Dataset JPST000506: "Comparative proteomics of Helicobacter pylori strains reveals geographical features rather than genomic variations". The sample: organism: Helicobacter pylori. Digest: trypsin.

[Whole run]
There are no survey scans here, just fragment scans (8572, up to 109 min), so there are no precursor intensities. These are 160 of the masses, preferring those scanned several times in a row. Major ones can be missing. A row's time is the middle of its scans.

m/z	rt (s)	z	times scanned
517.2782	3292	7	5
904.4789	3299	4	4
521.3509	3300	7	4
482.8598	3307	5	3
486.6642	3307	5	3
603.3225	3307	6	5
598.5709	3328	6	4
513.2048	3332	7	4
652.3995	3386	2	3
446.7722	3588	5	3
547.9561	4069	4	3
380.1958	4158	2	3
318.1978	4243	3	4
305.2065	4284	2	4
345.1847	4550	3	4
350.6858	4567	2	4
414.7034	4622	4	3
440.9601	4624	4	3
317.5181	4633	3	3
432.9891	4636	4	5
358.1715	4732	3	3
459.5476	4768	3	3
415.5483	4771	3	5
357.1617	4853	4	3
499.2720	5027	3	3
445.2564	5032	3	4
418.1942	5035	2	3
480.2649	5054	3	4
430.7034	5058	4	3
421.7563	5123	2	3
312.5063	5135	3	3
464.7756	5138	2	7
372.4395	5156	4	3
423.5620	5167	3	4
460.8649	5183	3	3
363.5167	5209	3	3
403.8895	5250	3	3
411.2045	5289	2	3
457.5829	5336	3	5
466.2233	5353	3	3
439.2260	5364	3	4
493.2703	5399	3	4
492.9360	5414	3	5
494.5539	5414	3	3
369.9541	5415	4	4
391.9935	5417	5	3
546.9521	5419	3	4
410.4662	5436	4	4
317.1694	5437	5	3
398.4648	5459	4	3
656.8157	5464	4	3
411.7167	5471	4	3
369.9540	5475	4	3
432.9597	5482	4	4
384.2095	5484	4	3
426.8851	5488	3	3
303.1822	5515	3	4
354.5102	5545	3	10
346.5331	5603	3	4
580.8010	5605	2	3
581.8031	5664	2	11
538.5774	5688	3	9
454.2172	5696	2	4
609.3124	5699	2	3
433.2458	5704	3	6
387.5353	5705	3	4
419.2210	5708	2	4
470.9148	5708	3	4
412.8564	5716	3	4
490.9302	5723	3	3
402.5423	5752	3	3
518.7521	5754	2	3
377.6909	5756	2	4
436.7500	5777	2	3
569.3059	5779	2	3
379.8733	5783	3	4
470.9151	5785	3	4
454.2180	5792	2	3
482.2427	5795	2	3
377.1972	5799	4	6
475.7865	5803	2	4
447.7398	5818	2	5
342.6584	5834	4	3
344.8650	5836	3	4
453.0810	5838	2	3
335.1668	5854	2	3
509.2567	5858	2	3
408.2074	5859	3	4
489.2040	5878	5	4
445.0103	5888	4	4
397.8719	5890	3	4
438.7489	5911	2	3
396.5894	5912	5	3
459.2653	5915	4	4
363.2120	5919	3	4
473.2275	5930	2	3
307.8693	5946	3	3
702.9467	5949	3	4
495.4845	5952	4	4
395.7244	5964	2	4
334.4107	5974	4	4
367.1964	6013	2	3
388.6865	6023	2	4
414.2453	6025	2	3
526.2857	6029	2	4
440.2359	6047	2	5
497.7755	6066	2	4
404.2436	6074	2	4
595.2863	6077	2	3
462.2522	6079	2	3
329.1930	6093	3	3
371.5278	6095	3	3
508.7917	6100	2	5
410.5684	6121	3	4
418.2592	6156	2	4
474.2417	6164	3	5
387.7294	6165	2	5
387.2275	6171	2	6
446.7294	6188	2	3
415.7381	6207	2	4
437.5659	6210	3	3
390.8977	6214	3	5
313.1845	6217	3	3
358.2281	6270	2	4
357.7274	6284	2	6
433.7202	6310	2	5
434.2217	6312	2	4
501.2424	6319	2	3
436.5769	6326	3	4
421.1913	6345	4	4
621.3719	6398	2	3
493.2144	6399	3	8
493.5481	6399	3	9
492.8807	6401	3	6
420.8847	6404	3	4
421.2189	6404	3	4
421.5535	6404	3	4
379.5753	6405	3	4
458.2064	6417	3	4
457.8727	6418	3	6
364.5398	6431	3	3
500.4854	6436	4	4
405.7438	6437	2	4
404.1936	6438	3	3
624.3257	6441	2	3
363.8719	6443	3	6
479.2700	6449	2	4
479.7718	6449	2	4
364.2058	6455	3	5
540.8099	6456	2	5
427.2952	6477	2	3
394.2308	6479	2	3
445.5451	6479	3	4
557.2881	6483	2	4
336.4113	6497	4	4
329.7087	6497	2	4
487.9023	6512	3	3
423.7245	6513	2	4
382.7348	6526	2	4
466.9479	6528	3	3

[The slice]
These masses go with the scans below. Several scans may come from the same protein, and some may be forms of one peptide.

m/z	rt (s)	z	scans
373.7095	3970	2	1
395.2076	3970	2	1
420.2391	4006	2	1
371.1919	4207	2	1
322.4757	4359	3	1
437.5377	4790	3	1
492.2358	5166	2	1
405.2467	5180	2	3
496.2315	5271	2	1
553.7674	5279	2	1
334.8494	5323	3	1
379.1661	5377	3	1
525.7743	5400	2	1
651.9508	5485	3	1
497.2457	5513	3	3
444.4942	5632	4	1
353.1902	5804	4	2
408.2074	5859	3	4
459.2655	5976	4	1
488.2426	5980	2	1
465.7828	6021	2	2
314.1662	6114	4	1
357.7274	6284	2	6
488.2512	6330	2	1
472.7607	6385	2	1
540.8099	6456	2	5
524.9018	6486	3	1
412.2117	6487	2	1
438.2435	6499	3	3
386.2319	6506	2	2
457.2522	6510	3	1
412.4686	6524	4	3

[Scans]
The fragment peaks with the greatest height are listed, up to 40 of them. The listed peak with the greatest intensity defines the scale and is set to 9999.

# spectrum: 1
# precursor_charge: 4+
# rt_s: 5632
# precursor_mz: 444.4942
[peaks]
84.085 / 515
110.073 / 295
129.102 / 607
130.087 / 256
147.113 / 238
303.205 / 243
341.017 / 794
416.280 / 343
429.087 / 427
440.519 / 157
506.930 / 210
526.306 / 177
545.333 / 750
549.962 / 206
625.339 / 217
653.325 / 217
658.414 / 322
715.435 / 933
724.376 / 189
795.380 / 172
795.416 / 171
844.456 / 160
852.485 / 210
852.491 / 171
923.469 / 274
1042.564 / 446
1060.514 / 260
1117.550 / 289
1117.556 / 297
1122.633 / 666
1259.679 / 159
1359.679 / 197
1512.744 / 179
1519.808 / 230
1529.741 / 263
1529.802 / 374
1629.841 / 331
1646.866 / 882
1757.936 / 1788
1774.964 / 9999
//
Call: KKGSDHAAQHGIELGVK [near certain]
Protein: Helicobacter outer membrane protein (HPATCC43504_01426, A0AAD1DCL8)
Identified fragments: 110.073 = imm. H; 129.102 = b2^2; 130.087 = y1-17; 147.113 = y1; 303.205 = y3; 416.280 = y4; 506.930 = y15^3; 526.306 = y10^2; 545.333 = y5; 625.339 = a6; 653.325 = b6; 658.414 = y6; 715.435 = y7; 724.376 = b7; 795.416 = b8; 852.491 = y8; 923.469 = b9; 1060.514 = b10; 1117.550 = b11; 1122.633 = y11; 1259.679 = y12; 1359.679 = b13; 1512.744 = b15-17; 1529.802 = b15; 1629.841 = y16-17; 1646.866 = y16; 1774.964 = prec

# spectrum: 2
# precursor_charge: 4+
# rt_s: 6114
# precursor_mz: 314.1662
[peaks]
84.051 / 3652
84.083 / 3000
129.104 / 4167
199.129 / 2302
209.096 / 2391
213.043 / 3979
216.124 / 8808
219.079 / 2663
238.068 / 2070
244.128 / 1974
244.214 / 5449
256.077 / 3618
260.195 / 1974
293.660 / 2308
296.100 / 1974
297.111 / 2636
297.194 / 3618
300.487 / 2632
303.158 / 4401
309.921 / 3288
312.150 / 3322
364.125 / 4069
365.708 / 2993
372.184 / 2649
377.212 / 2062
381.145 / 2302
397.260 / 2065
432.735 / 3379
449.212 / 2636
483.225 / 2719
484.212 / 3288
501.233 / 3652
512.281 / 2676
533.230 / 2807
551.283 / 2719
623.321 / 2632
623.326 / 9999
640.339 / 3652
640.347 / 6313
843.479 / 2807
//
Call: DKQEIQDHLK [near certain]
Protein: tRNA uridine 5-carboxymethylaminomethyl modification enzyme MnmG (mnmG, A0A7K1NYV0)
Identified fragments: 199.129 = y3^2; 244.128 = b2; 260.195 = y2; 372.184 = b3; 377.212 = y6^2; 397.260 = y3; 432.735 = y7-18^2; 483.225 = b4-18; 484.212 = b4-17; 501.233 = b4; 512.281 = y4; 623.321 = y5-17; 640.339 = y5

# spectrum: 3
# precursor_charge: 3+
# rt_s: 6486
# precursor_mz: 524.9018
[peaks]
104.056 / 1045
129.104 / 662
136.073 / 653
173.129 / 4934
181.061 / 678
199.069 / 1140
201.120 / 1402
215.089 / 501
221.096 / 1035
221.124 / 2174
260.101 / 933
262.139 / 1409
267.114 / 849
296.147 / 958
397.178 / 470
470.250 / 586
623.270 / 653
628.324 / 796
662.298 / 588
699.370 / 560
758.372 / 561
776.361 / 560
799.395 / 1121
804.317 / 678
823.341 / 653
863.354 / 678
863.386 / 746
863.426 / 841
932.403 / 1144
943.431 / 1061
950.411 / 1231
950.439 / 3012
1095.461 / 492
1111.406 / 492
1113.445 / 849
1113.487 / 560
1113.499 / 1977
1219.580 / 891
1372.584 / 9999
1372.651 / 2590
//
Call: TVGAMYSSNERDDK [near certain]
Protein: DEAD/DEAH box helicase (EC574_01380, A0A438ZMB3)
Identified fragments: 129.104 = y1-18; 136.073 = imm. Y; 173.129 = a2; 201.120 = b2; 262.139 = y2; 662.298 = y5; 776.361 = y6; 863.386 = y7; 932.403 = y8-18; 950.411 = y8; 1095.461 = y9-18; 1113.487 = y9; 1372.584 = y12

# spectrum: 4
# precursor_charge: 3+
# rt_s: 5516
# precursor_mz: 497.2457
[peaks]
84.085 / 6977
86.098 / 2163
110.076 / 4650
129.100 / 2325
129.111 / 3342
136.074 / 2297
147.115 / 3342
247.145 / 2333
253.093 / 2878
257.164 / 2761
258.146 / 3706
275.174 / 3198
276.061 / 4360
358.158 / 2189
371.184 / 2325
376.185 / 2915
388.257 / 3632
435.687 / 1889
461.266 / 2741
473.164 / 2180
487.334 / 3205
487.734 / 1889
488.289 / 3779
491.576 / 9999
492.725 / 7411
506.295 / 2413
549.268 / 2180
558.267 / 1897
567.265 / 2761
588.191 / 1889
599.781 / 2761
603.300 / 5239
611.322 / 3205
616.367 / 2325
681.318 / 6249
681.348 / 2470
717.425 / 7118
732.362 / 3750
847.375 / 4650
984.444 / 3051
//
Call: KYTIHDEN[Deamidated]NQVK [likely] / KYTIHDENN[Deamidated]QVK [long shot]
The doubt is over which residue is modified.
Protein: Small ribosomal subunit protein uS17 (rpsQ, P66449)
Identified fragments for the leading candidate: 86.098 = imm. L/I; 136.074 = imm. Y; 147.115 = y1; 253.093 = int HD; 371.184 = b6-17^2; 376.185 = b3-17; 488.289 = y4; 491.576 = prec-17^3; 492.725 = y8^2; 506.295 = b4; 549.268 = y9^2; 599.781 = y10^2; 603.300 = y5; 681.318 = y11^2; 732.362 = y6; 847.375 = y7; 984.444 = y8

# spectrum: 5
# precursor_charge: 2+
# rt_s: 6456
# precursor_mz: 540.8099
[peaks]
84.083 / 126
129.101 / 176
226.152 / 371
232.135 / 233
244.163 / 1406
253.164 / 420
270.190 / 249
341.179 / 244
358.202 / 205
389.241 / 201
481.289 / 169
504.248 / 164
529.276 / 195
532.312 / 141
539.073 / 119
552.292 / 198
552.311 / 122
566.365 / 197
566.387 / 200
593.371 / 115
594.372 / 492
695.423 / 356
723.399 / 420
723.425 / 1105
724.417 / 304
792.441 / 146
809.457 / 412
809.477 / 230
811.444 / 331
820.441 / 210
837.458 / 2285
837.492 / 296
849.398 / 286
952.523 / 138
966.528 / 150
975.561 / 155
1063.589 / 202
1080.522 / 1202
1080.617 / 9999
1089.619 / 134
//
Call: LRGPGLENPK [near certain]
Protein: Aspartate--tRNA(Asp/Asn) ligase (aspS, A0A7K1P144)
Identified fragments: 129.101 = y1-18; 244.163 = y2; 253.164 = b2-17; 270.190 = b2; 341.179 = y3-17; 358.202 = y3; 481.289 = b5; 594.372 = b6; 695.423 = a7; 723.425 = b7; 809.457 = a8; 811.444 = y8; 820.441 = b8-17; 837.458 = b8; 1080.617 = prec

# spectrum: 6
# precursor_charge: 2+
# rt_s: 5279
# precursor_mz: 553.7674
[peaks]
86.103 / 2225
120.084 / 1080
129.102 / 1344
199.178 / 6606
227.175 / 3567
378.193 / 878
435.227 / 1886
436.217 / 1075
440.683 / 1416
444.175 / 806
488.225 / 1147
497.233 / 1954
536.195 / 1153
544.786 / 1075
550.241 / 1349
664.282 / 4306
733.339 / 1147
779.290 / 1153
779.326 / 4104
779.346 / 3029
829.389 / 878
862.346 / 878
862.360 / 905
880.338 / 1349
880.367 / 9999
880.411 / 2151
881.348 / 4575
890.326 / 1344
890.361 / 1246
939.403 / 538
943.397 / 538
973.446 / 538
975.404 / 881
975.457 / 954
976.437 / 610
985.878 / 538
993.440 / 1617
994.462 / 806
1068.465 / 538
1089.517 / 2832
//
Call: LLTN[Deamidated]NDGSGSK [very likely]
Protein: a variant or close relative of HopQ (hopQ, Q3KRX0)
Identified fragments: 129.102 = y1-18; 199.178 = a2; 227.175 = b2; 378.193 = y4; 435.227 = y5; 440.683 = y9^2; 488.225 = y10-18^2; 497.233 = y10^2; 550.241 = y6; 664.282 = y7; 779.326 = y8; 862.360 = y9-18; 880.367 = y9; 943.397 = b10-17; 975.457 = y10-18; 976.437 = y10-17; 993.440 = y10

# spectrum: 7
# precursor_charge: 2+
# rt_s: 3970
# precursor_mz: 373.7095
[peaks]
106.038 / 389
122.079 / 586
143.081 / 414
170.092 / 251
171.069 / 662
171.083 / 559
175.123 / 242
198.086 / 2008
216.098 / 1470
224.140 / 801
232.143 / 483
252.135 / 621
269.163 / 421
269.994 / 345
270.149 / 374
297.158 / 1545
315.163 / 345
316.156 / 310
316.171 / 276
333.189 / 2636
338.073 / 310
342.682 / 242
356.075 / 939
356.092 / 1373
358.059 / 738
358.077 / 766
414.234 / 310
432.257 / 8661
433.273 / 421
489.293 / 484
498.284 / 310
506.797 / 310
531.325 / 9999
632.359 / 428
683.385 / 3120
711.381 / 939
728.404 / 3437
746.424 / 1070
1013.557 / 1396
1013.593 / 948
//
Call: [Carbamidomethyl]-GTVVTGR [likely]
Protein: Elongation factor Tu (tuf, P56003), if the peptide is right
Identified fragments: 198.086 = b2-18; 216.098 = b2; 232.143 = y2; 297.158 = b3-18; 315.163 = b3; 316.156 = y3-17; 333.189 = y3; 414.234 = b4; 432.257 = y4; 531.325 = y5

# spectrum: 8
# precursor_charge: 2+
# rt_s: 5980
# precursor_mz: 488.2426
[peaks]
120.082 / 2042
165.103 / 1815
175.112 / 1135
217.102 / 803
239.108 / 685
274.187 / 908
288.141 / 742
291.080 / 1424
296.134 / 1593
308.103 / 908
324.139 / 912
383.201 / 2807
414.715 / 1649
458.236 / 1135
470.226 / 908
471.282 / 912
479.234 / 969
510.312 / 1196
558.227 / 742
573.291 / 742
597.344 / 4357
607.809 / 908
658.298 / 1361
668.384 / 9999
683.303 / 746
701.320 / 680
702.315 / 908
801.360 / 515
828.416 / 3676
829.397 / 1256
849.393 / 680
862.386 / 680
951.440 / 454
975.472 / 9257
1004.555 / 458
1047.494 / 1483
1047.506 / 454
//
Call: FC[Carbamidomethyl]ASHVVR [near certain]
Protein: 6-carboxy-5,6,7,8-tetrahydropterin synthase (HK440_05260, A0AAE7DU03)
Identified fragments: 120.082 = imm. F; 274.187 = y2; 296.134 = int ASH; 308.103 = b2; 414.715 = y7^2; 479.234 = prec-18^2; 510.312 = y4; 597.344 = y5; 668.384 = y6; 702.315 = b6; 801.360 = b7; 828.416 = y7

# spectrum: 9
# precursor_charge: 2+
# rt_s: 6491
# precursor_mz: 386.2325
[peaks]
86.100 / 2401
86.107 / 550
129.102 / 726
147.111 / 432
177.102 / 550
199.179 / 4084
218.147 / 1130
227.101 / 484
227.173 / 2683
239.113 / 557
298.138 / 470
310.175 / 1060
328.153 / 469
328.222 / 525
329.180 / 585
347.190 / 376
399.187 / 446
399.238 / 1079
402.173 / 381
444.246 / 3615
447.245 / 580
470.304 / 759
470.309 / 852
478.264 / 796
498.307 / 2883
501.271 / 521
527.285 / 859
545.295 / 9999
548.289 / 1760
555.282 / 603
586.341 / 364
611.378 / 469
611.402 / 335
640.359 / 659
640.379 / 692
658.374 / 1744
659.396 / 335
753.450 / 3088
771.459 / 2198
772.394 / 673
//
Call: LLTPEAK [near certain]
Protein: Cag pathogenicity island protein 7 (cag7, A0A2Z5VEQ1)
Identified fragments: 129.102 = y1-18; 147.111 = y1; 199.179 = a2; 218.147 = y2; 227.101 = int PE; 227.173 = b2; 298.138 = int PEA; 328.222 = b3; 329.180 = y3-18; 347.190 = y3; 399.187 = int TPEA; 444.246 = y4; 527.285 = y5-18; 545.295 = y5; 640.359 = y6-18; 658.374 = y6; 771.459 = prec

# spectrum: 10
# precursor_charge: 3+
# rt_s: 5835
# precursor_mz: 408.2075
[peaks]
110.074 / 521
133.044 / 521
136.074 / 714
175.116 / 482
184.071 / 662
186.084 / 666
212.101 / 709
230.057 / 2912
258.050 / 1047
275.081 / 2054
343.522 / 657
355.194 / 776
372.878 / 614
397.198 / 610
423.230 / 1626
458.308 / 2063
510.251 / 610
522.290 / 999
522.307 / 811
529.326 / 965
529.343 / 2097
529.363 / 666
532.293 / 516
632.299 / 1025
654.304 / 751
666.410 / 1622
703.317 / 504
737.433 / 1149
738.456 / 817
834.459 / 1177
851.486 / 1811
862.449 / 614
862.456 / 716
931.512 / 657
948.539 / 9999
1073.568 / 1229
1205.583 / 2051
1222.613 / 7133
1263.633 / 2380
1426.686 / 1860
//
Call: C[Carbamidomethyl]NPNAHAGIIR [near certain]
Protein: Ribonucleoside-diphosphate reductase subunit alpha (nrdA, P55982)
Identified fragments: 110.074 = imm. H; 133.044 = a1; 175.116 = y1; 212.101 = int NP; 258.050 = b2-17; 275.081 = b2; 458.308 = y4; 529.343 = y5; 666.410 = y6; 737.433 = y7; 834.459 = y8-17; 851.486 = y8; 931.512 = y9-17; 948.539 = y9; 1222.613 = prec

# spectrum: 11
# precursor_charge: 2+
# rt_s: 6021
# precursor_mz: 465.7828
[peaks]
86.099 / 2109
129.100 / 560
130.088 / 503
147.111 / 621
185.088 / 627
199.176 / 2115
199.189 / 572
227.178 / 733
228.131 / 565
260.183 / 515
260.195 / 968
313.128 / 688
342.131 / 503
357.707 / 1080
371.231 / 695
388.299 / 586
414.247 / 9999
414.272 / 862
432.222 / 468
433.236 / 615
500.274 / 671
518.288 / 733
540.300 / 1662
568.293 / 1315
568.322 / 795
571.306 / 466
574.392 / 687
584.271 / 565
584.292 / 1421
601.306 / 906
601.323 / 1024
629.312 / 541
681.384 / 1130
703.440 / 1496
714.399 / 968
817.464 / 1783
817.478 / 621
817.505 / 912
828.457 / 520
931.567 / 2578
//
Call: INESVLKK [near certain]
Protein: site-specific DNA-methyltransferase (adenine-specific) (BIZ48_02100, A0A1Q9JAI3)
Identified fragments: 86.099 = imm. L/I; 130.088 = y1-17; 147.111 = y1; 228.131 = b2; 388.299 = y3; 574.392 = y5; 703.440 = y6; 817.478 = y7

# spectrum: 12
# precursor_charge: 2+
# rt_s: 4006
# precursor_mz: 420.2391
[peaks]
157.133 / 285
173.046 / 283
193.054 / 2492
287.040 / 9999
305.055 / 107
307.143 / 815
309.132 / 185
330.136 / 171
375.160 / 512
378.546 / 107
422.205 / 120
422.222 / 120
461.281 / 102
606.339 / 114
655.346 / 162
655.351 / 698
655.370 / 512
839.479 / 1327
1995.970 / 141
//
Call: AIGHNISK [likely]
Protein: Aspartate--tRNA(Asp/Asn) ligase (aspS, A0A7K1P144), if the peptide is right
Identified fragments: 157.133 = a2; 606.339 = b6; 655.351 = y6; 839.479 = prec

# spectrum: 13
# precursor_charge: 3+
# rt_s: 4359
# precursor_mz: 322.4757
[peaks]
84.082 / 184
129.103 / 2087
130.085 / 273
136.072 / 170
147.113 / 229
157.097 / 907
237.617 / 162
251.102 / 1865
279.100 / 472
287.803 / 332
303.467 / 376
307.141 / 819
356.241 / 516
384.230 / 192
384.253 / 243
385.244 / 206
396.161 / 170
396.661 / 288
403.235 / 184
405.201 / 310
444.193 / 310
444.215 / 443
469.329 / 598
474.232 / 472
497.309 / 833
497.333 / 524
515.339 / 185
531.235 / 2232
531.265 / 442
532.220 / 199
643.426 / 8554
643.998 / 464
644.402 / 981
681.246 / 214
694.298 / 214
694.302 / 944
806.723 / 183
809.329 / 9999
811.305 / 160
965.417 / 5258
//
Call: GVDYSHC[Carbamidomethyl]K [near certain]
Protein: 4Fe-4S binding protein (porD, G5EAS0)
Identified fragments: 84.082 = imm. K-17; 129.103 = a2; 130.085 = y1-17; 147.113 = y1; 157.097 = b2; 303.467 = y7^3; 307.141 = y2; 396.161 = y6-18^2; 531.235 = y4; 694.298 = y5; 809.329 = y6; 965.417 = prec

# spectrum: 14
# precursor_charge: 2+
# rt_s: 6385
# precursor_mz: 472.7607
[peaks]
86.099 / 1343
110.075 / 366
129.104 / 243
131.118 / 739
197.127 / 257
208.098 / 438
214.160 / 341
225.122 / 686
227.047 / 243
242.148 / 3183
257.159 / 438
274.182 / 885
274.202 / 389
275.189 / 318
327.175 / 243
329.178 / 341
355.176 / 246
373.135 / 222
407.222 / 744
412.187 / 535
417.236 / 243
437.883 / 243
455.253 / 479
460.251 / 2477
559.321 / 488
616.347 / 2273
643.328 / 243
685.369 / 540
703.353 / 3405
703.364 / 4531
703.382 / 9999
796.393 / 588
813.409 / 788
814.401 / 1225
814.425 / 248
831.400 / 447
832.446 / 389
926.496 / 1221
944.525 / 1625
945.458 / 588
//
Call: LQSGVGEVR [near certain]
Protein: a variant or close relative of DEAD/DEAH box helicase (EC574_01380, A0A438ZMB3)
Identified fragments: 86.099 = imm. L/I; 225.122 = b2-17; 242.148 = b2; 257.159 = y2-17; 274.182 = y2; 329.178 = b3; 407.222 = y8-18^2; 460.251 = y4; 559.321 = y5; 616.347 = y6; 685.369 = y7-18; 703.382 = y7; 813.409 = y8-18; 814.401 = y8-17

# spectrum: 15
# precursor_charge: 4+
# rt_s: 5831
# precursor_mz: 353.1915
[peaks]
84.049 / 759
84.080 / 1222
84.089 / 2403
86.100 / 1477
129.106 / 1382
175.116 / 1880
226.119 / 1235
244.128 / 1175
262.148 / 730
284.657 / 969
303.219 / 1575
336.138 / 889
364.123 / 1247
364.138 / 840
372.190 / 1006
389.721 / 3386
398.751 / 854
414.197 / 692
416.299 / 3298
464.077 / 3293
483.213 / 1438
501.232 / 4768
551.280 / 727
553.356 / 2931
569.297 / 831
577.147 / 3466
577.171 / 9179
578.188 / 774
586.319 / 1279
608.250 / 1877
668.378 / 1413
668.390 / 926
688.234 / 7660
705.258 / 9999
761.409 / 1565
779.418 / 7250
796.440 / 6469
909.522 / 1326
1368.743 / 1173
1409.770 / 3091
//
Against scan 2, this peptide measures about 156.10 Da heavier. The peaks in common include that scan's b2, b3 and b4. Shifted by that mass: that scan's y2 to 416.299 (y3 here), y3 to 553.356 (y4 here), y4 to 668.390 (y5 here), y5 to 796.440 (y6 here).
Call: DKQEIQDHLKR [near certain]
Protein: tRNA uridine 5-carboxymethylaminomethyl modification enzyme MnmG (mnmG, A0A7K1NYV0)
Identified fragments: 84.080 = imm. K-17; 175.116 = y1; 226.119 = b2-18; 244.128 = b2; 303.219 = y2; 372.190 = b3; 389.721 = y6-18^2; 416.299 = y3; 483.213 = b4-18; 501.232 = b4; 553.356 = y4; 668.390 = y5; 779.418 = y6-17; 796.440 = y6; 909.522 = y7

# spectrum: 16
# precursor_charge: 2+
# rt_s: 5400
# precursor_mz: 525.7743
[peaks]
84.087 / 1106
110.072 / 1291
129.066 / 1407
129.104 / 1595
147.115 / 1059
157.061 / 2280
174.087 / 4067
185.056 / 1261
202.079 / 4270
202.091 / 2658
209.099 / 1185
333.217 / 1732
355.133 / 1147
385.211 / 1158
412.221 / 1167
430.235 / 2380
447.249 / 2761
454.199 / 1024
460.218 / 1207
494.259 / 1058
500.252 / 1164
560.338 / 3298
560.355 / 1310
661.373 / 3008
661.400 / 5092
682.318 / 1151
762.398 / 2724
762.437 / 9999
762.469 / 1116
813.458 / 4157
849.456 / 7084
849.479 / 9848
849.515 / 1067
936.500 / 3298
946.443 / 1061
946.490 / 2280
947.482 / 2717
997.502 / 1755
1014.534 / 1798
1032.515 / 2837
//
Call: NSSTTLNSVK [near certain]
Protein: a variant or close relative of Chemotaxis protein (BIZ48_07275, A0A1Q9JC32)
Identified fragments: 147.115 = y1; 174.087 = a2; 185.056 = b2-17; 202.079 = b2; 333.217 = y3; 430.235 = y4-17; 447.249 = y4; 560.338 = y5; 661.400 = y6; 762.437 = y7; 849.479 = y8; 936.500 = y9

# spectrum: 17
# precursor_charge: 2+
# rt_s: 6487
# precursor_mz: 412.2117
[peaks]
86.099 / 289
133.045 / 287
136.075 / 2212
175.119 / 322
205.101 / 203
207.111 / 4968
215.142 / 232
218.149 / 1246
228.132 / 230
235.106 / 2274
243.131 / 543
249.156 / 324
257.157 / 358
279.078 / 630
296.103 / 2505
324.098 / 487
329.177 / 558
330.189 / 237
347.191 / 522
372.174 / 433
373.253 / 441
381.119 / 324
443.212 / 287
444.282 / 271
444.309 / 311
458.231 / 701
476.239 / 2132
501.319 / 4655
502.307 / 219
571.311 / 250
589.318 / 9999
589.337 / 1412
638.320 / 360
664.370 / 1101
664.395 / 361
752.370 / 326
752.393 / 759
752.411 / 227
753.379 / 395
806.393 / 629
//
Call: AYLEEAK [near certain]
Protein: Cag pathogenicity island protein 7 (cag7, A0A2Z5VEQ1)
Identified fragments: 86.099 = imm. L/I; 136.075 = imm. Y; 207.111 = a2; 218.149 = y2; 235.106 = b2; 243.131 = int LE; 329.177 = y3-18; 347.191 = y3; 372.174 = int LEE; 443.212 = int LEEA; 458.231 = y4-18; 476.239 = y4; 571.311 = y5-18; 589.318 = y5; 752.393 = y6

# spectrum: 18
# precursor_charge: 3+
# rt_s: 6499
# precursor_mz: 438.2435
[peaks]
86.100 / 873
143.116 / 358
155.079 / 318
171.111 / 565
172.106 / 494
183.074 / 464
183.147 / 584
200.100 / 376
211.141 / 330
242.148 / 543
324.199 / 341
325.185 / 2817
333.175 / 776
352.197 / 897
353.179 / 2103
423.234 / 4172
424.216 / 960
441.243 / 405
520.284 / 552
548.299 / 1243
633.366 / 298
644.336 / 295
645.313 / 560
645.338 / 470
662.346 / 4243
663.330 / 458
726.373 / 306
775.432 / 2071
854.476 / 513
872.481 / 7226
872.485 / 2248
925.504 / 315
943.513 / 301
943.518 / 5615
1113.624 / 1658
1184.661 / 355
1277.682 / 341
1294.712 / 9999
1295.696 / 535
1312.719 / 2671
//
Call: QAGLAPLNSKGEK [near certain]
Protein: HopQ (hopQ, Q3KRX0)
Identified fragments: 143.116 = int GL-28; 171.111 = int GL; 172.106 = a2; 183.074 = b2-17; 200.100 = b2; 242.148 = int AGL; 325.185 = int PLN; 333.175 = y3; 352.197 = b4-18; 353.179 = b4-17; 423.234 = b5-18; 424.216 = b5-17; 441.243 = b5; 520.284 = b6-18; 548.299 = y5; 633.366 = b7-18; 644.336 = y6-18; 645.313 = y6-17; 662.346 = y6; 775.432 = y7; 854.476 = y8-18; 872.485 = y8; 925.504 = y9-18; 943.518 = y9; 1113.624 = y11; 1184.661 = y12; 1312.719 = prec

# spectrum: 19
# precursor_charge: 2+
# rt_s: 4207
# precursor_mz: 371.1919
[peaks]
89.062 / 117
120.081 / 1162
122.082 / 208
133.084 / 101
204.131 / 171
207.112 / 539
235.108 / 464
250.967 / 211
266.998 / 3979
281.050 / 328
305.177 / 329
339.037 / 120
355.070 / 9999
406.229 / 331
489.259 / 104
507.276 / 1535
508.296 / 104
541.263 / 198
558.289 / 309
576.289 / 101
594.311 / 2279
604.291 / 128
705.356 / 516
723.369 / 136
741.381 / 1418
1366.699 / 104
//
Call: FSTTTGK [near certain]
Protein: Helicobacter outer membrane protein (HPATCC43504_01426, A0AAD1DCL8)
Identified fragments: 120.081 = imm. F; 204.131 = y2; 207.112 = a2; 235.108 = b2; 305.177 = y3; 406.229 = y4; 489.259 = y5-18; 507.276 = y5; 576.289 = y6-18; 594.311 = y6; 741.381 = prec

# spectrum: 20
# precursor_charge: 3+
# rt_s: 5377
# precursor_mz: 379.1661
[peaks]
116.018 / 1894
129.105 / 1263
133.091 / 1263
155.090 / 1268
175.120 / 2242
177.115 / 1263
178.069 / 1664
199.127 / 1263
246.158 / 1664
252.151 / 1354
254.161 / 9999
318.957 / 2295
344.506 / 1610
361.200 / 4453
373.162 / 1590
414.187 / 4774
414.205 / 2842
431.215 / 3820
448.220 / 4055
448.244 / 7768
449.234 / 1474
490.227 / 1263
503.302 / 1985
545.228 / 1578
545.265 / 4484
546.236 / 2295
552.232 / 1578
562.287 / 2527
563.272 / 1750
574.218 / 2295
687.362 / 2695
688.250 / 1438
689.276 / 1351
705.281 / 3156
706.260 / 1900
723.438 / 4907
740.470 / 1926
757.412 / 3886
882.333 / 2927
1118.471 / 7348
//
Call: RPC[Carbamidomethyl]C[Carbamidomethyl]NSWR [near certain]
Protein: Lipid A 4'-phosphatase (lpxF, Q9ZJ31)
Identified fragments: 175.120 = y1; 254.161 = b2; 361.200 = y2; 373.162 = prec-18^3; 414.187 = b3; 574.218 = b4; 705.281 = y5-17; 882.333 = y6

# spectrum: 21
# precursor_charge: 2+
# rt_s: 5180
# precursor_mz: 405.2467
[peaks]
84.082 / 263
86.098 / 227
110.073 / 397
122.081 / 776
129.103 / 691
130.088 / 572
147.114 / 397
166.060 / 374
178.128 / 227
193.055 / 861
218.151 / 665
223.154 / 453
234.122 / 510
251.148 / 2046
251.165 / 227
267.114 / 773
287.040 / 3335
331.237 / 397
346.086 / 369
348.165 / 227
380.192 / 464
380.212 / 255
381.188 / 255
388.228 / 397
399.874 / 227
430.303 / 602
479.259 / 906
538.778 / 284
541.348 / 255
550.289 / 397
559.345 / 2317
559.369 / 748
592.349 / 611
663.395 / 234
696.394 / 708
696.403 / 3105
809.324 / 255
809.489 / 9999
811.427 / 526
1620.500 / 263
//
Call: LHEVLAK [near certain]
Protein: a variant or close relative of Protein GrpE (grpE, A0A2A6RZV8)
Identified fragments: 86.098 = imm. L/I; 110.073 = imm. H; 129.103 = y1-18; 130.088 = y1-17; 147.114 = y1; 218.151 = y2; 223.154 = a2; 251.148 = b2; 331.237 = y3; 380.192 = b3; 430.303 = y4; 479.259 = b4; 559.345 = y5; 592.349 = b5; 663.395 = b6; 696.403 = y6; 809.489 = prec

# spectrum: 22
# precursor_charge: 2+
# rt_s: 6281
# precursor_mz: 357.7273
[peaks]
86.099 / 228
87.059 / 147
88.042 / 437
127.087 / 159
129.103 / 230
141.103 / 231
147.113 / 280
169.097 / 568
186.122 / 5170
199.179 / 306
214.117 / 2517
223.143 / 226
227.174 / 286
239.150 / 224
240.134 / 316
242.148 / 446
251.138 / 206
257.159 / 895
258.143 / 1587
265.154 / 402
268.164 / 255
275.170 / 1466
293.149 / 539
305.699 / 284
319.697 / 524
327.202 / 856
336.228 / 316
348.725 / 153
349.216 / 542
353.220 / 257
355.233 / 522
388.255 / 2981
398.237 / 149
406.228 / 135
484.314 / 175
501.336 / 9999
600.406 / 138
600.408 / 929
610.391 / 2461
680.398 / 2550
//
Call: NVLGAIK [toss-up]
Protein: L-serine dehydratase (sdaA, P56072), if the peptide is right
Identified fragments: 129.103 = y1-18; 147.113 = y1; 186.122 = a2; 214.117 = b2; 242.148 = int LGA; 327.202 = b3; 348.725 = prec-18^2; 349.216 = prec-17^2; 355.233 = int LGAI; 388.255 = y4; 484.314 = y5-17; 501.336 = y5; 600.408 = y6

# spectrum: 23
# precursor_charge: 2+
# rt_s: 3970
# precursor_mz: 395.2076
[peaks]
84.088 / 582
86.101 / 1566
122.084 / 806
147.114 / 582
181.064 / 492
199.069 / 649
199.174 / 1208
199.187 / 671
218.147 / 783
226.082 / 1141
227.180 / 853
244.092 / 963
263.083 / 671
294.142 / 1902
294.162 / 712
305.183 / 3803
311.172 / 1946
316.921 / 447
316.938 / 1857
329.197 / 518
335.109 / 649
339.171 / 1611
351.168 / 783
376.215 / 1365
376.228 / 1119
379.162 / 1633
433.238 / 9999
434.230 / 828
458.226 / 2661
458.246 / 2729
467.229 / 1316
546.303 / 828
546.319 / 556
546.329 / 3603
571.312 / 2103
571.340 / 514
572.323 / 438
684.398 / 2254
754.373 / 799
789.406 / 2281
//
Call: ENLGASAK [near certain]
Protein: Helicobacter outer membrane protein (HPATCC43504_01426, A0AAD1DCL8)
Identified fragments: 147.114 = y1; 218.147 = y2; 226.082 = b2-18; 244.092 = b2; 305.183 = y3; 339.171 = b3-18; 376.215 = y4; 433.238 = y5; 467.229 = b5-18; 546.329 = y6; 789.406 = prec

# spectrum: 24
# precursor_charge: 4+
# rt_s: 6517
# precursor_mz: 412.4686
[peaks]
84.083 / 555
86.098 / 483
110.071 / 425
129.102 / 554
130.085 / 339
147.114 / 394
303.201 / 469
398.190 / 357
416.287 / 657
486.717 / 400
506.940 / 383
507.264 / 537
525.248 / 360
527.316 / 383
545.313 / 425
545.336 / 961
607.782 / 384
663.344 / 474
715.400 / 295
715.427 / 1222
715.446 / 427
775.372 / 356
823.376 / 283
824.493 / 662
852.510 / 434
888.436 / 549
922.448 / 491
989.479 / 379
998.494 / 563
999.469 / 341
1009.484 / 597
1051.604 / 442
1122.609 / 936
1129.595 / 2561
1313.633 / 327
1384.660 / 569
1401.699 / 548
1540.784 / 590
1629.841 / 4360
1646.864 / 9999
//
Compared with scan 1, the neutral mass is about 128.10 Da lighter. Shared peaks include scan 1's y1, y3, y4, y5, y7, y8, y11 and y15^3. Shifted by that mass: that scan's b15 to 1401.699 (b14 here).
Call: KGSDHAAQHGIELGVK [near certain]
Protein: Helicobacter outer membrane protein (HPATCC43504_01426, A0AAD1DCL8)
Identified fragments: 84.083 = imm. K-17; 86.098 = imm. L/I; 110.071 = imm. H; 129.102 = y1-18; 130.085 = y1-17; 147.114 = y1; 303.201 = y3; 398.190 = b8^2; 416.287 = y4; 486.717 = b10-17^2; 506.940 = y15^3; 525.248 = b5; 527.316 = y5-18; 545.336 = y5; 607.782 = b12-17^2; 715.427 = y7; 852.510 = y8; 989.479 = b10; 1051.604 = y10; 1122.609 = y11; 1384.660 = b14-17; 1401.699 = b14; 1646.864 = prec

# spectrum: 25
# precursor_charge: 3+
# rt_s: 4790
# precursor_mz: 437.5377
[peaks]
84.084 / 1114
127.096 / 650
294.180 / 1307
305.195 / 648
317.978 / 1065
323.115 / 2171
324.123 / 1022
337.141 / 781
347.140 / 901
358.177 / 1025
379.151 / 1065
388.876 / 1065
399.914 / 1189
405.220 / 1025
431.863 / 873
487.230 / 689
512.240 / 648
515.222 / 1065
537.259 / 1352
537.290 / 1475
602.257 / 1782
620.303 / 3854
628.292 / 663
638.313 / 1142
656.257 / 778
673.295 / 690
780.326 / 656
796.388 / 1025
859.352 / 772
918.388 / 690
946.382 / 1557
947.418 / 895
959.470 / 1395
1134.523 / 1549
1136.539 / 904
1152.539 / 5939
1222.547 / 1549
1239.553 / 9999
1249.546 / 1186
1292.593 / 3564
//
Call: ASERNDTNEFK [very likely]
Protein: a variant or close relative of 50S ribosomal protein L22 (EGV97_06070, A0A1V3AZA5)
Identified fragments: 294.180 = y2; 405.220 = y3-18; 431.863 = prec-17^3; 512.240 = y8^2; 515.222 = int ERND; 537.259 = y4; 620.303 = y5-18; 638.313 = y5; 656.257 = b6-17; 673.295 = b6; 1134.523 = y9-18; 1152.539 = y9; 1222.547 = y10-17; 1239.553 = y10

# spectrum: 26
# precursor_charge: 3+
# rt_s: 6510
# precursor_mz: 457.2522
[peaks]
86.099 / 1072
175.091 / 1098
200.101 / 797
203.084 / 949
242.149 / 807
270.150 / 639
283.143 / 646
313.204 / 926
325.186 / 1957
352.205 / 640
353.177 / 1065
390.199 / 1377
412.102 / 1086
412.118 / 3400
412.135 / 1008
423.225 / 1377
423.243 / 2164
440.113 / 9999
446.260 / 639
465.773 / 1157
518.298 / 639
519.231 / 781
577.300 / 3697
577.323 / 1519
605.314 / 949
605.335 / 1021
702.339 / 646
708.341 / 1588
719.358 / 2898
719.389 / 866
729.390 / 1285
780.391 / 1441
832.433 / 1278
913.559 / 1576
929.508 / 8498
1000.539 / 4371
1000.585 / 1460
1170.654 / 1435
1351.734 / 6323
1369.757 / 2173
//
Call: QAGLAPLNSKGE[Carbamidomethyl]K [toss-up] / QAGLAPLNSKGEK[Carbamidomethyl] [long shot]
The doubt is over which residue is modified.
Protein: HopQ (hopQ, Q3KRX0), if the peptide is right
Identified fragments for the leading candidate: 86.099 = imm. L/I; 200.101 = b2; 242.149 = int AGL; 325.186 = int PLN; 353.177 = b4-17; 390.199 = y3; 423.243 = b5-18; 518.298 = y4; 577.323 = y11-17^2; 605.335 = y5; 702.339 = y6-17; 719.358 = y6; 929.508 = y8; 1000.539 = y9; 1170.654 = y11

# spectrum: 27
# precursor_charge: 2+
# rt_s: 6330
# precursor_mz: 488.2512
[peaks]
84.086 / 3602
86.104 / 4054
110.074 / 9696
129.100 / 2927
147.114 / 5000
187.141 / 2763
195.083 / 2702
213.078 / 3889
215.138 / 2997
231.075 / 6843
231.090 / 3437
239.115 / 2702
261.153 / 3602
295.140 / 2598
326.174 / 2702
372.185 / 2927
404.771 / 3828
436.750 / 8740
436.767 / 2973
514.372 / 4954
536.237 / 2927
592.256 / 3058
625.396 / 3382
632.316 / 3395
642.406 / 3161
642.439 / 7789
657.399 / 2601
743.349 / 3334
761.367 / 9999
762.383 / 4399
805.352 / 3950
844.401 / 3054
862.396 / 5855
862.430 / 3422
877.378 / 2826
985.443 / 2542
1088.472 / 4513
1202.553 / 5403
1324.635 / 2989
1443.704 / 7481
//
Call: LTEEIENK [near certain]
Protein: Penta-phosphate guanosine-3'-pyrophosphohydrolase (BIZ48_03960, A0A1Q9J9R2)
Identified fragments: 129.100 = y1-18; 147.114 = y1; 187.141 = a2; 215.138 = b2; 261.153 = y2; 326.174 = b3-18; 372.185 = y3-18; 632.316 = y5; 743.349 = y6-18; 761.367 = y6; 844.401 = y7-18; 862.430 = y7

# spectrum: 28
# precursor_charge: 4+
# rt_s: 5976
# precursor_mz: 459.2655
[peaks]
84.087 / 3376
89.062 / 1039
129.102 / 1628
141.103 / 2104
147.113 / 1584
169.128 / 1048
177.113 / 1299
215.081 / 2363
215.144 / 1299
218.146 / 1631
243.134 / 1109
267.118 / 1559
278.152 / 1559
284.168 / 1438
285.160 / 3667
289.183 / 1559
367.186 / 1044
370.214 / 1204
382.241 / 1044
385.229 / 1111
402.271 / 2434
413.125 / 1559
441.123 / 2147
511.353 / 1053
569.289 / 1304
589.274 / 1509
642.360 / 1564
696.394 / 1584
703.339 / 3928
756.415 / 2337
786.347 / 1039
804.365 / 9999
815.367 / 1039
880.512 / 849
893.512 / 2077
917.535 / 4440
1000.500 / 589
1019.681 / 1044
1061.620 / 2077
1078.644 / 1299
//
Call: no confident match

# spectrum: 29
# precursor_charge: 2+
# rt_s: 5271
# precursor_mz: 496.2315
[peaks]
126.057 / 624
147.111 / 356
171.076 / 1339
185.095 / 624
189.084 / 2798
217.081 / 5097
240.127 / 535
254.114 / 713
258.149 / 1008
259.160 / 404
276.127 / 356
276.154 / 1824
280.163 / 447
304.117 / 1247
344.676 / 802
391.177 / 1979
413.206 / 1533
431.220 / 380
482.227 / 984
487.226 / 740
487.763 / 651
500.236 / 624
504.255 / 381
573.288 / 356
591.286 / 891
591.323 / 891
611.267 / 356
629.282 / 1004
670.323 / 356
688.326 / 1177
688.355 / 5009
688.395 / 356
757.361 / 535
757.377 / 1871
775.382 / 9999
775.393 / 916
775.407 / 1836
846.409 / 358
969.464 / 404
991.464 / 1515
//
Call: SESPSIDEK [near certain]
Protein: Ribonucleoside-diphosphate reductase subunit alpha (nrdA, P55982)
Identified fragments: 147.111 = y1; 189.084 = a2; 217.081 = b2; 258.149 = y2-18; 276.154 = y2; 304.117 = b3; 344.676 = y6^2; 391.177 = y3; 487.226 = prec-18^2; 573.288 = y5-18; 688.355 = y6; 757.377 = y7-18; 775.382 = y7

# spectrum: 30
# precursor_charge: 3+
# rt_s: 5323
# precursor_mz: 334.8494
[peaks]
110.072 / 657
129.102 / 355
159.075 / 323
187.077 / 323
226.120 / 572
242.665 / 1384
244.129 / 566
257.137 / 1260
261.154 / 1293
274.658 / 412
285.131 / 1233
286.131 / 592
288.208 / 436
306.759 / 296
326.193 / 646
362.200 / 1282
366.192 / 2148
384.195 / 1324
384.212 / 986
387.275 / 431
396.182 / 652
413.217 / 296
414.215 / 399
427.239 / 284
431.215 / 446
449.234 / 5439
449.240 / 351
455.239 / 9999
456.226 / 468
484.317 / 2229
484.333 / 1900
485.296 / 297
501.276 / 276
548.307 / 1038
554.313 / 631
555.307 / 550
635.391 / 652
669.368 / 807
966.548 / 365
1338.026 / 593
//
Call: HFVAVSTNK [near certain]
Protein: Glucose-6-phosphate isomerase (pgi, O25781)
Identified fragments: 110.072 = imm. H; 129.102 = y1-18; 244.129 = y2-17; 257.137 = a2; 261.154 = y2; 274.658 = y5^2; 285.131 = b2; 362.200 = y3; 366.192 = b3-18; 449.234 = y4; 455.239 = b4; 548.307 = y5; 554.313 = b5

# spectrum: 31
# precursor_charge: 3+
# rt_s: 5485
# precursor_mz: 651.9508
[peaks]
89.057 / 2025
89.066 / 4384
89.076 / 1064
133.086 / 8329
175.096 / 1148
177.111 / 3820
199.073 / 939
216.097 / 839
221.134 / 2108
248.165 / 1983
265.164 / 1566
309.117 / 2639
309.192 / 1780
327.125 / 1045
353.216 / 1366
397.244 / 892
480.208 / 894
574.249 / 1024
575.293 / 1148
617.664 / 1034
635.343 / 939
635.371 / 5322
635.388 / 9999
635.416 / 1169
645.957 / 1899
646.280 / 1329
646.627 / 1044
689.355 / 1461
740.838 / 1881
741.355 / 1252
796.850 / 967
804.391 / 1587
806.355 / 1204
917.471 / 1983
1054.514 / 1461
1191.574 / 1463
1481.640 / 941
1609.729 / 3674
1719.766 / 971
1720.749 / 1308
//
Call: ESQESSDHHLDNPTETK [near certain]
Protein: a variant or close relative of Cag pathogenicity island protein 7 (cag7, A0A2Z5VEQ1)
Identified fragments: 199.073 = b2-18; 248.165 = y2; 327.125 = b3-18; 575.293 = y5; 645.957 = prec-18^3; 646.280 = prec-17^3; 689.355 = y6; 740.838 = y13^2; 796.850 = y14-17^2; 804.391 = y7; 917.471 = y8; 1054.514 = y9; 1191.574 = y10; 1609.729 = y14; 1719.766 = y15-18; 1720.749 = y15-17

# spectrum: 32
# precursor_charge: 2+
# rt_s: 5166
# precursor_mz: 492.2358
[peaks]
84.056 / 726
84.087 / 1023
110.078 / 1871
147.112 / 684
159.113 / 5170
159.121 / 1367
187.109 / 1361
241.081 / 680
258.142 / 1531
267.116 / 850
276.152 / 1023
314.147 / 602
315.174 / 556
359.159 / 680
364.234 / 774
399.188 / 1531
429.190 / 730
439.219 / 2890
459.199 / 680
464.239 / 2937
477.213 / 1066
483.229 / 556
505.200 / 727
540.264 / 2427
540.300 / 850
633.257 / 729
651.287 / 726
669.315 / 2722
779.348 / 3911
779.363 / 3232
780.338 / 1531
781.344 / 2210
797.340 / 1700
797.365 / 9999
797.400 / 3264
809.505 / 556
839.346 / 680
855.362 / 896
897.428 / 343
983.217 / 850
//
Call: SVQETYEK [near certain]
Protein: Chemotaxis protein (BIZ48_07275, A0A1Q9JC32)
Identified fragments: 147.112 = y1; 159.113 = a2; 187.109 = b2; 258.142 = y2-18; 276.152 = y2; 399.188 = y6^2; 439.219 = y3; 483.229 = prec-18^2; 540.264 = y4; 651.287 = y5-18; 669.315 = y5; 779.363 = y6-18; 780.338 = y6-17; 797.365 = y6

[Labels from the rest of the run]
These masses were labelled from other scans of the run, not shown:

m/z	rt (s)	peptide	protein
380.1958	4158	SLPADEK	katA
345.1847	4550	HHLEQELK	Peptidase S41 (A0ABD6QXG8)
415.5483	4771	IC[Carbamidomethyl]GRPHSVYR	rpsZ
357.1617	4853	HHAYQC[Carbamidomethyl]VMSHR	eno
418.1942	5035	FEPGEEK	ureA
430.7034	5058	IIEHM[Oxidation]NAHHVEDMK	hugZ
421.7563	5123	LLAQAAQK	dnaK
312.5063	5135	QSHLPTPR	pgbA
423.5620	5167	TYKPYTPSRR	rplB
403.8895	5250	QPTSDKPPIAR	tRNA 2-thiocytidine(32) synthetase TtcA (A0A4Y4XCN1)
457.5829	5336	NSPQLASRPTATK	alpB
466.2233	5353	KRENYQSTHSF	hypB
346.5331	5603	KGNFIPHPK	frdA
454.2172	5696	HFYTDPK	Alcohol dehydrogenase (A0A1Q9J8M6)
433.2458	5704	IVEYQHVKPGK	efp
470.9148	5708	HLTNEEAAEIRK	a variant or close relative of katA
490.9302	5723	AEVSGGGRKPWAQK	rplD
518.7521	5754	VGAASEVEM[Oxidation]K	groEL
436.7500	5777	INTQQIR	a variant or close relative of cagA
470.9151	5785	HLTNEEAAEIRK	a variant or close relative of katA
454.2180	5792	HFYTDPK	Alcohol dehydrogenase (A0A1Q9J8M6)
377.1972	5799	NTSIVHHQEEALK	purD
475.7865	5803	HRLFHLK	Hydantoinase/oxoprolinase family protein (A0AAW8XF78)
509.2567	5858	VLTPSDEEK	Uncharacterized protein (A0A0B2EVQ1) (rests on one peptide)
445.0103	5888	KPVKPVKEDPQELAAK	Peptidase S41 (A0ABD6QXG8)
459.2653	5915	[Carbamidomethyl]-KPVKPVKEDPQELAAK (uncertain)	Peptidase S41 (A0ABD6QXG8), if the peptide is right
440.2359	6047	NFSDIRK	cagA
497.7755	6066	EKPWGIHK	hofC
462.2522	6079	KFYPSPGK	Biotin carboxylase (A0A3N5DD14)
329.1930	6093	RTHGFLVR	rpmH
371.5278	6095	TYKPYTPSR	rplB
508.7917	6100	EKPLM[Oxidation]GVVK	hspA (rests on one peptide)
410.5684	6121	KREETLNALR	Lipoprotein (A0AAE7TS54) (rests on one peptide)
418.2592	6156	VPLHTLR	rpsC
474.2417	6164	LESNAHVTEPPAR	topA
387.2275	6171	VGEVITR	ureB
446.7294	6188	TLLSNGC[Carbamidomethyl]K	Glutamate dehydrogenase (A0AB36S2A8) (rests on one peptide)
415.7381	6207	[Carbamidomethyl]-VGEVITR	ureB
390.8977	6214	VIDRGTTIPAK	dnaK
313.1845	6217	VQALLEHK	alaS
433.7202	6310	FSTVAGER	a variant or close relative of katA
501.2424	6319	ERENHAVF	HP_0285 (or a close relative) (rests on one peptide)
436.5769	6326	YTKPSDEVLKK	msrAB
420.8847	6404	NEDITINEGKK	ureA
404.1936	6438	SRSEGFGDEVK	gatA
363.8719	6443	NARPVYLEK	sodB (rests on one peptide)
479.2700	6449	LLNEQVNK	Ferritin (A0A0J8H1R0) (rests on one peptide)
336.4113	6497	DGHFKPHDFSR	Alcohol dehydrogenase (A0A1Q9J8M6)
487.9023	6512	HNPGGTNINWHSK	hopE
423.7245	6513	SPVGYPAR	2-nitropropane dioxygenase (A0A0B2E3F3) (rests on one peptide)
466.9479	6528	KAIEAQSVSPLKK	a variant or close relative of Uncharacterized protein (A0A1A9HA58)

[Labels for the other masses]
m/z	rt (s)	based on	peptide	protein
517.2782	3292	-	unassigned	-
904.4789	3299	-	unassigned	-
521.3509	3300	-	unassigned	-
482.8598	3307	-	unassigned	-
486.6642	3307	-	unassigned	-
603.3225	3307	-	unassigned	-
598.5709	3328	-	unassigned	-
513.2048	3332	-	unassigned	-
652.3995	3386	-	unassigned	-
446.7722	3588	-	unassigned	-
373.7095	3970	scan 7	[Carbamidomethyl]-GTVVTGR (uncertain)	tuf, if the peptide is right
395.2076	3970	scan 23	ENLGASAK	Helicobacter outer membrane protein (A0AAD1DCL8)
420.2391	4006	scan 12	AIGHNISK (uncertain)	aspS, if the peptide is right
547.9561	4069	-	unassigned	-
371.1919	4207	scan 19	FSTTTGK	Helicobacter outer membrane protein (A0AAD1DCL8)
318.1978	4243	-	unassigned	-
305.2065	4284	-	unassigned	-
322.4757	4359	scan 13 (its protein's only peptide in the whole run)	GVDYSHC[Carbamidomethyl]K	porD (rests on one peptide)
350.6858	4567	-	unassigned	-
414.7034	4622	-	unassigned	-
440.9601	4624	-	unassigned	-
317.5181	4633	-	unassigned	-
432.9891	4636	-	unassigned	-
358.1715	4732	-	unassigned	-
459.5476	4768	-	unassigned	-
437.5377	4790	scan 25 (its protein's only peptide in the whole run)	ASERNDTNEFK	a variant or close relative of 50S ribosomal protein L22 (A0A1V3AZA5) (rests on one peptide)
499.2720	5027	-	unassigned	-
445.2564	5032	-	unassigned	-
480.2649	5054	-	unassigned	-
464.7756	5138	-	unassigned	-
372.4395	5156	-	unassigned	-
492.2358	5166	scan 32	SVQETYEK	Chemotaxis protein (A0A1Q9JC32)
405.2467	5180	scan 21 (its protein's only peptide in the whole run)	LHEVLAK	a variant or close relative of grpE (rests on one peptide)
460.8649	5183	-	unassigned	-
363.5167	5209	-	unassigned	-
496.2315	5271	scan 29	SESPSIDEK	nrdA
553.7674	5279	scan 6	LLTN[Deamidated]NDGSGSK	a variant or close relative of hopQ
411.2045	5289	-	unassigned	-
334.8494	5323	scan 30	HFVAVSTNK	pgi
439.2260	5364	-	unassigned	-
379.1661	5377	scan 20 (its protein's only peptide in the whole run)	RPC[Carbamidomethyl]C[Carbamidomethyl]NSWR	lpxF (rests on one peptide)
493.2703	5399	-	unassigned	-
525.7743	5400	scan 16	NSSTTLNSVK	a variant or close relative of Chemotaxis protein (A0A1Q9JC32)
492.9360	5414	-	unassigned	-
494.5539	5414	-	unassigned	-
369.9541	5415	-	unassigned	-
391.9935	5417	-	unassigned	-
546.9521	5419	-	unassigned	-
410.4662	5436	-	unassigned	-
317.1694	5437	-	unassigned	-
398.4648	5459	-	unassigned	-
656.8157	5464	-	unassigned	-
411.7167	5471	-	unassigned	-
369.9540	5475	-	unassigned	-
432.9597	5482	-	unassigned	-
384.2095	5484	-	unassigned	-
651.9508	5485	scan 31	ESQESSDHHLDNPTETK	a variant or close relative of cag7
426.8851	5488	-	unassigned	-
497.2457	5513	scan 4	KYTIHDEN[Deamidated]NQVK (site uncertain)	rpsQ
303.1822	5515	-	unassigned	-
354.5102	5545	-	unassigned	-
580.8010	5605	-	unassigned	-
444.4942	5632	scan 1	KKGSDHAAQHGIELGVK	Helicobacter outer membrane protein (A0AAD1DCL8)
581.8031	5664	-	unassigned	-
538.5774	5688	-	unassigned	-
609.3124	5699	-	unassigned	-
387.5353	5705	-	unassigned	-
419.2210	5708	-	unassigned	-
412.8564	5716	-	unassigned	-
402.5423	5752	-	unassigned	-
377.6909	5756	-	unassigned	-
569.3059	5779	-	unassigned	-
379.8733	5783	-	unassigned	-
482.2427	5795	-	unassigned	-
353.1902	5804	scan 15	DKQEIQDHLKR	mnmG
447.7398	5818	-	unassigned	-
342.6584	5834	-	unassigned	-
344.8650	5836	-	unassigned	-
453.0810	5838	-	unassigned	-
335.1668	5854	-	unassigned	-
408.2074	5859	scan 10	C[Carbamidomethyl]NPNAHAGIIR	nrdA
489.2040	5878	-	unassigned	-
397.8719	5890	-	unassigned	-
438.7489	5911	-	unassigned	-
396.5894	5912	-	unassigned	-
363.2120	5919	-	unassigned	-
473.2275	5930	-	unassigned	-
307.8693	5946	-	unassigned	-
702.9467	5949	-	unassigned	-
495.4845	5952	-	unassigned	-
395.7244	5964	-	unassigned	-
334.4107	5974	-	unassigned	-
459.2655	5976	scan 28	unassigned	-
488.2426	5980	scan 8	FC[Carbamidomethyl]ASHVVR	6-carboxy-5,6,7,8-tetrahydropterin synthase (A0AAE7DU03)
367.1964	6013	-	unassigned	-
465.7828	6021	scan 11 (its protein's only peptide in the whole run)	INESVLKK	site-specific DNA-methyltransferase (adenine-specific) (A0A1Q9JAI3) (rests on one peptide)
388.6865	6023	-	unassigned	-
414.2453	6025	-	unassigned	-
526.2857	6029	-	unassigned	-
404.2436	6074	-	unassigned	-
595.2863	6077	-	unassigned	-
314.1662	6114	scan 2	DKQEIQDHLK	mnmG
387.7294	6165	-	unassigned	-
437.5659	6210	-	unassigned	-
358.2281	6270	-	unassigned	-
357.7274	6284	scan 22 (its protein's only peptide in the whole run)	NVLGAIK (uncertain)	sdaA, if the peptide is right (rests on one peptide)
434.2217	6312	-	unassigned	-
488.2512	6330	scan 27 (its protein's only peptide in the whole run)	LTEEIENK	Penta-phosphate guanosine-3'-pyrophosphohydrolase (A0A1Q9J9R2) (rests on one peptide)
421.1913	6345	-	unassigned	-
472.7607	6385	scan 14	LQSGVGEVR	a variant or close relative of DEAD/DEAH box helicase (A0A438ZMB3)
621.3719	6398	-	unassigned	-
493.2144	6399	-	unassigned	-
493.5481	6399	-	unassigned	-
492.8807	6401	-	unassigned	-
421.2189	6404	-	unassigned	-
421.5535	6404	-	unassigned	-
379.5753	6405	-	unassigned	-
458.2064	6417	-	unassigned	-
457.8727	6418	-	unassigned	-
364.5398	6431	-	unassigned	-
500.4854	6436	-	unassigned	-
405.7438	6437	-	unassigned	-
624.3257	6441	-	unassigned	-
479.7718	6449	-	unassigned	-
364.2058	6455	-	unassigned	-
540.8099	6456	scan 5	LRGPGLENPK	aspS
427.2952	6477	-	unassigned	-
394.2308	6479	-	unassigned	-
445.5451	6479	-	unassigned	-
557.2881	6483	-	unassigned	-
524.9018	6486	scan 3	TVGAMYSSNERDDK	DEAD/DEAH box helicase (A0A438ZMB3)
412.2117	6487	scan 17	AYLEEAK	cag7
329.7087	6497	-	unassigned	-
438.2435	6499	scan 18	QAGLAPLNSKGEK	hopQ
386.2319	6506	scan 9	LLTPEAK	cag7
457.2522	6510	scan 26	QAGLAPLNSKGE[Carbamidomethyl]K (only a guess)	hopQ, if the peptide is right
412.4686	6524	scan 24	KGSDHAAQHGIELGVK	Helicobacter outer membrane protein (A0AAD1DCL8)
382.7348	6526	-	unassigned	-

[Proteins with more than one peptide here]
- Scans 1, 19, 23 and 24: 4 peptides of Helicobacter outer membrane protein (HPATCC43504_01426, A0AAD1DCL8). These scans cover residues 84-91, 313-319 and 696-712 of its 744 residues.
- Scans 2 and 15: 2 peptides of tRNA uridine 5-carboxymethylaminomethyl modification enzyme MnmG (mnmG, A0A7K1NYV0). These scans cover residues 466-476 of its 621 residues.
- Scans 3 and 14: 2 peptides of DEAD/DEAH box helicase (EC574_01380, A0A438ZMB3) or of its close relatives.
- Scans 6 and 18: 2 peptides of HopQ (hopQ, Q3KRX0) or of its close relatives. Scan 26 may belong here too.
- Scans 9, 17 and 31: 3 peptides of Cag pathogenicity island protein 7 (cag7, A0A2Z5VEQ1) or of its close relatives.
- Scans 10 and 29: 2 peptides of Ribonucleoside-diphosphate reductase subunit alpha (nrdA, P55982). These scans cover residues 411-421 and 767-775 of its 788 residues.
- Scans 16 and 32: 2 peptides of Chemotaxis protein (BIZ48_07275, A0A1Q9JC32) or of its close relatives.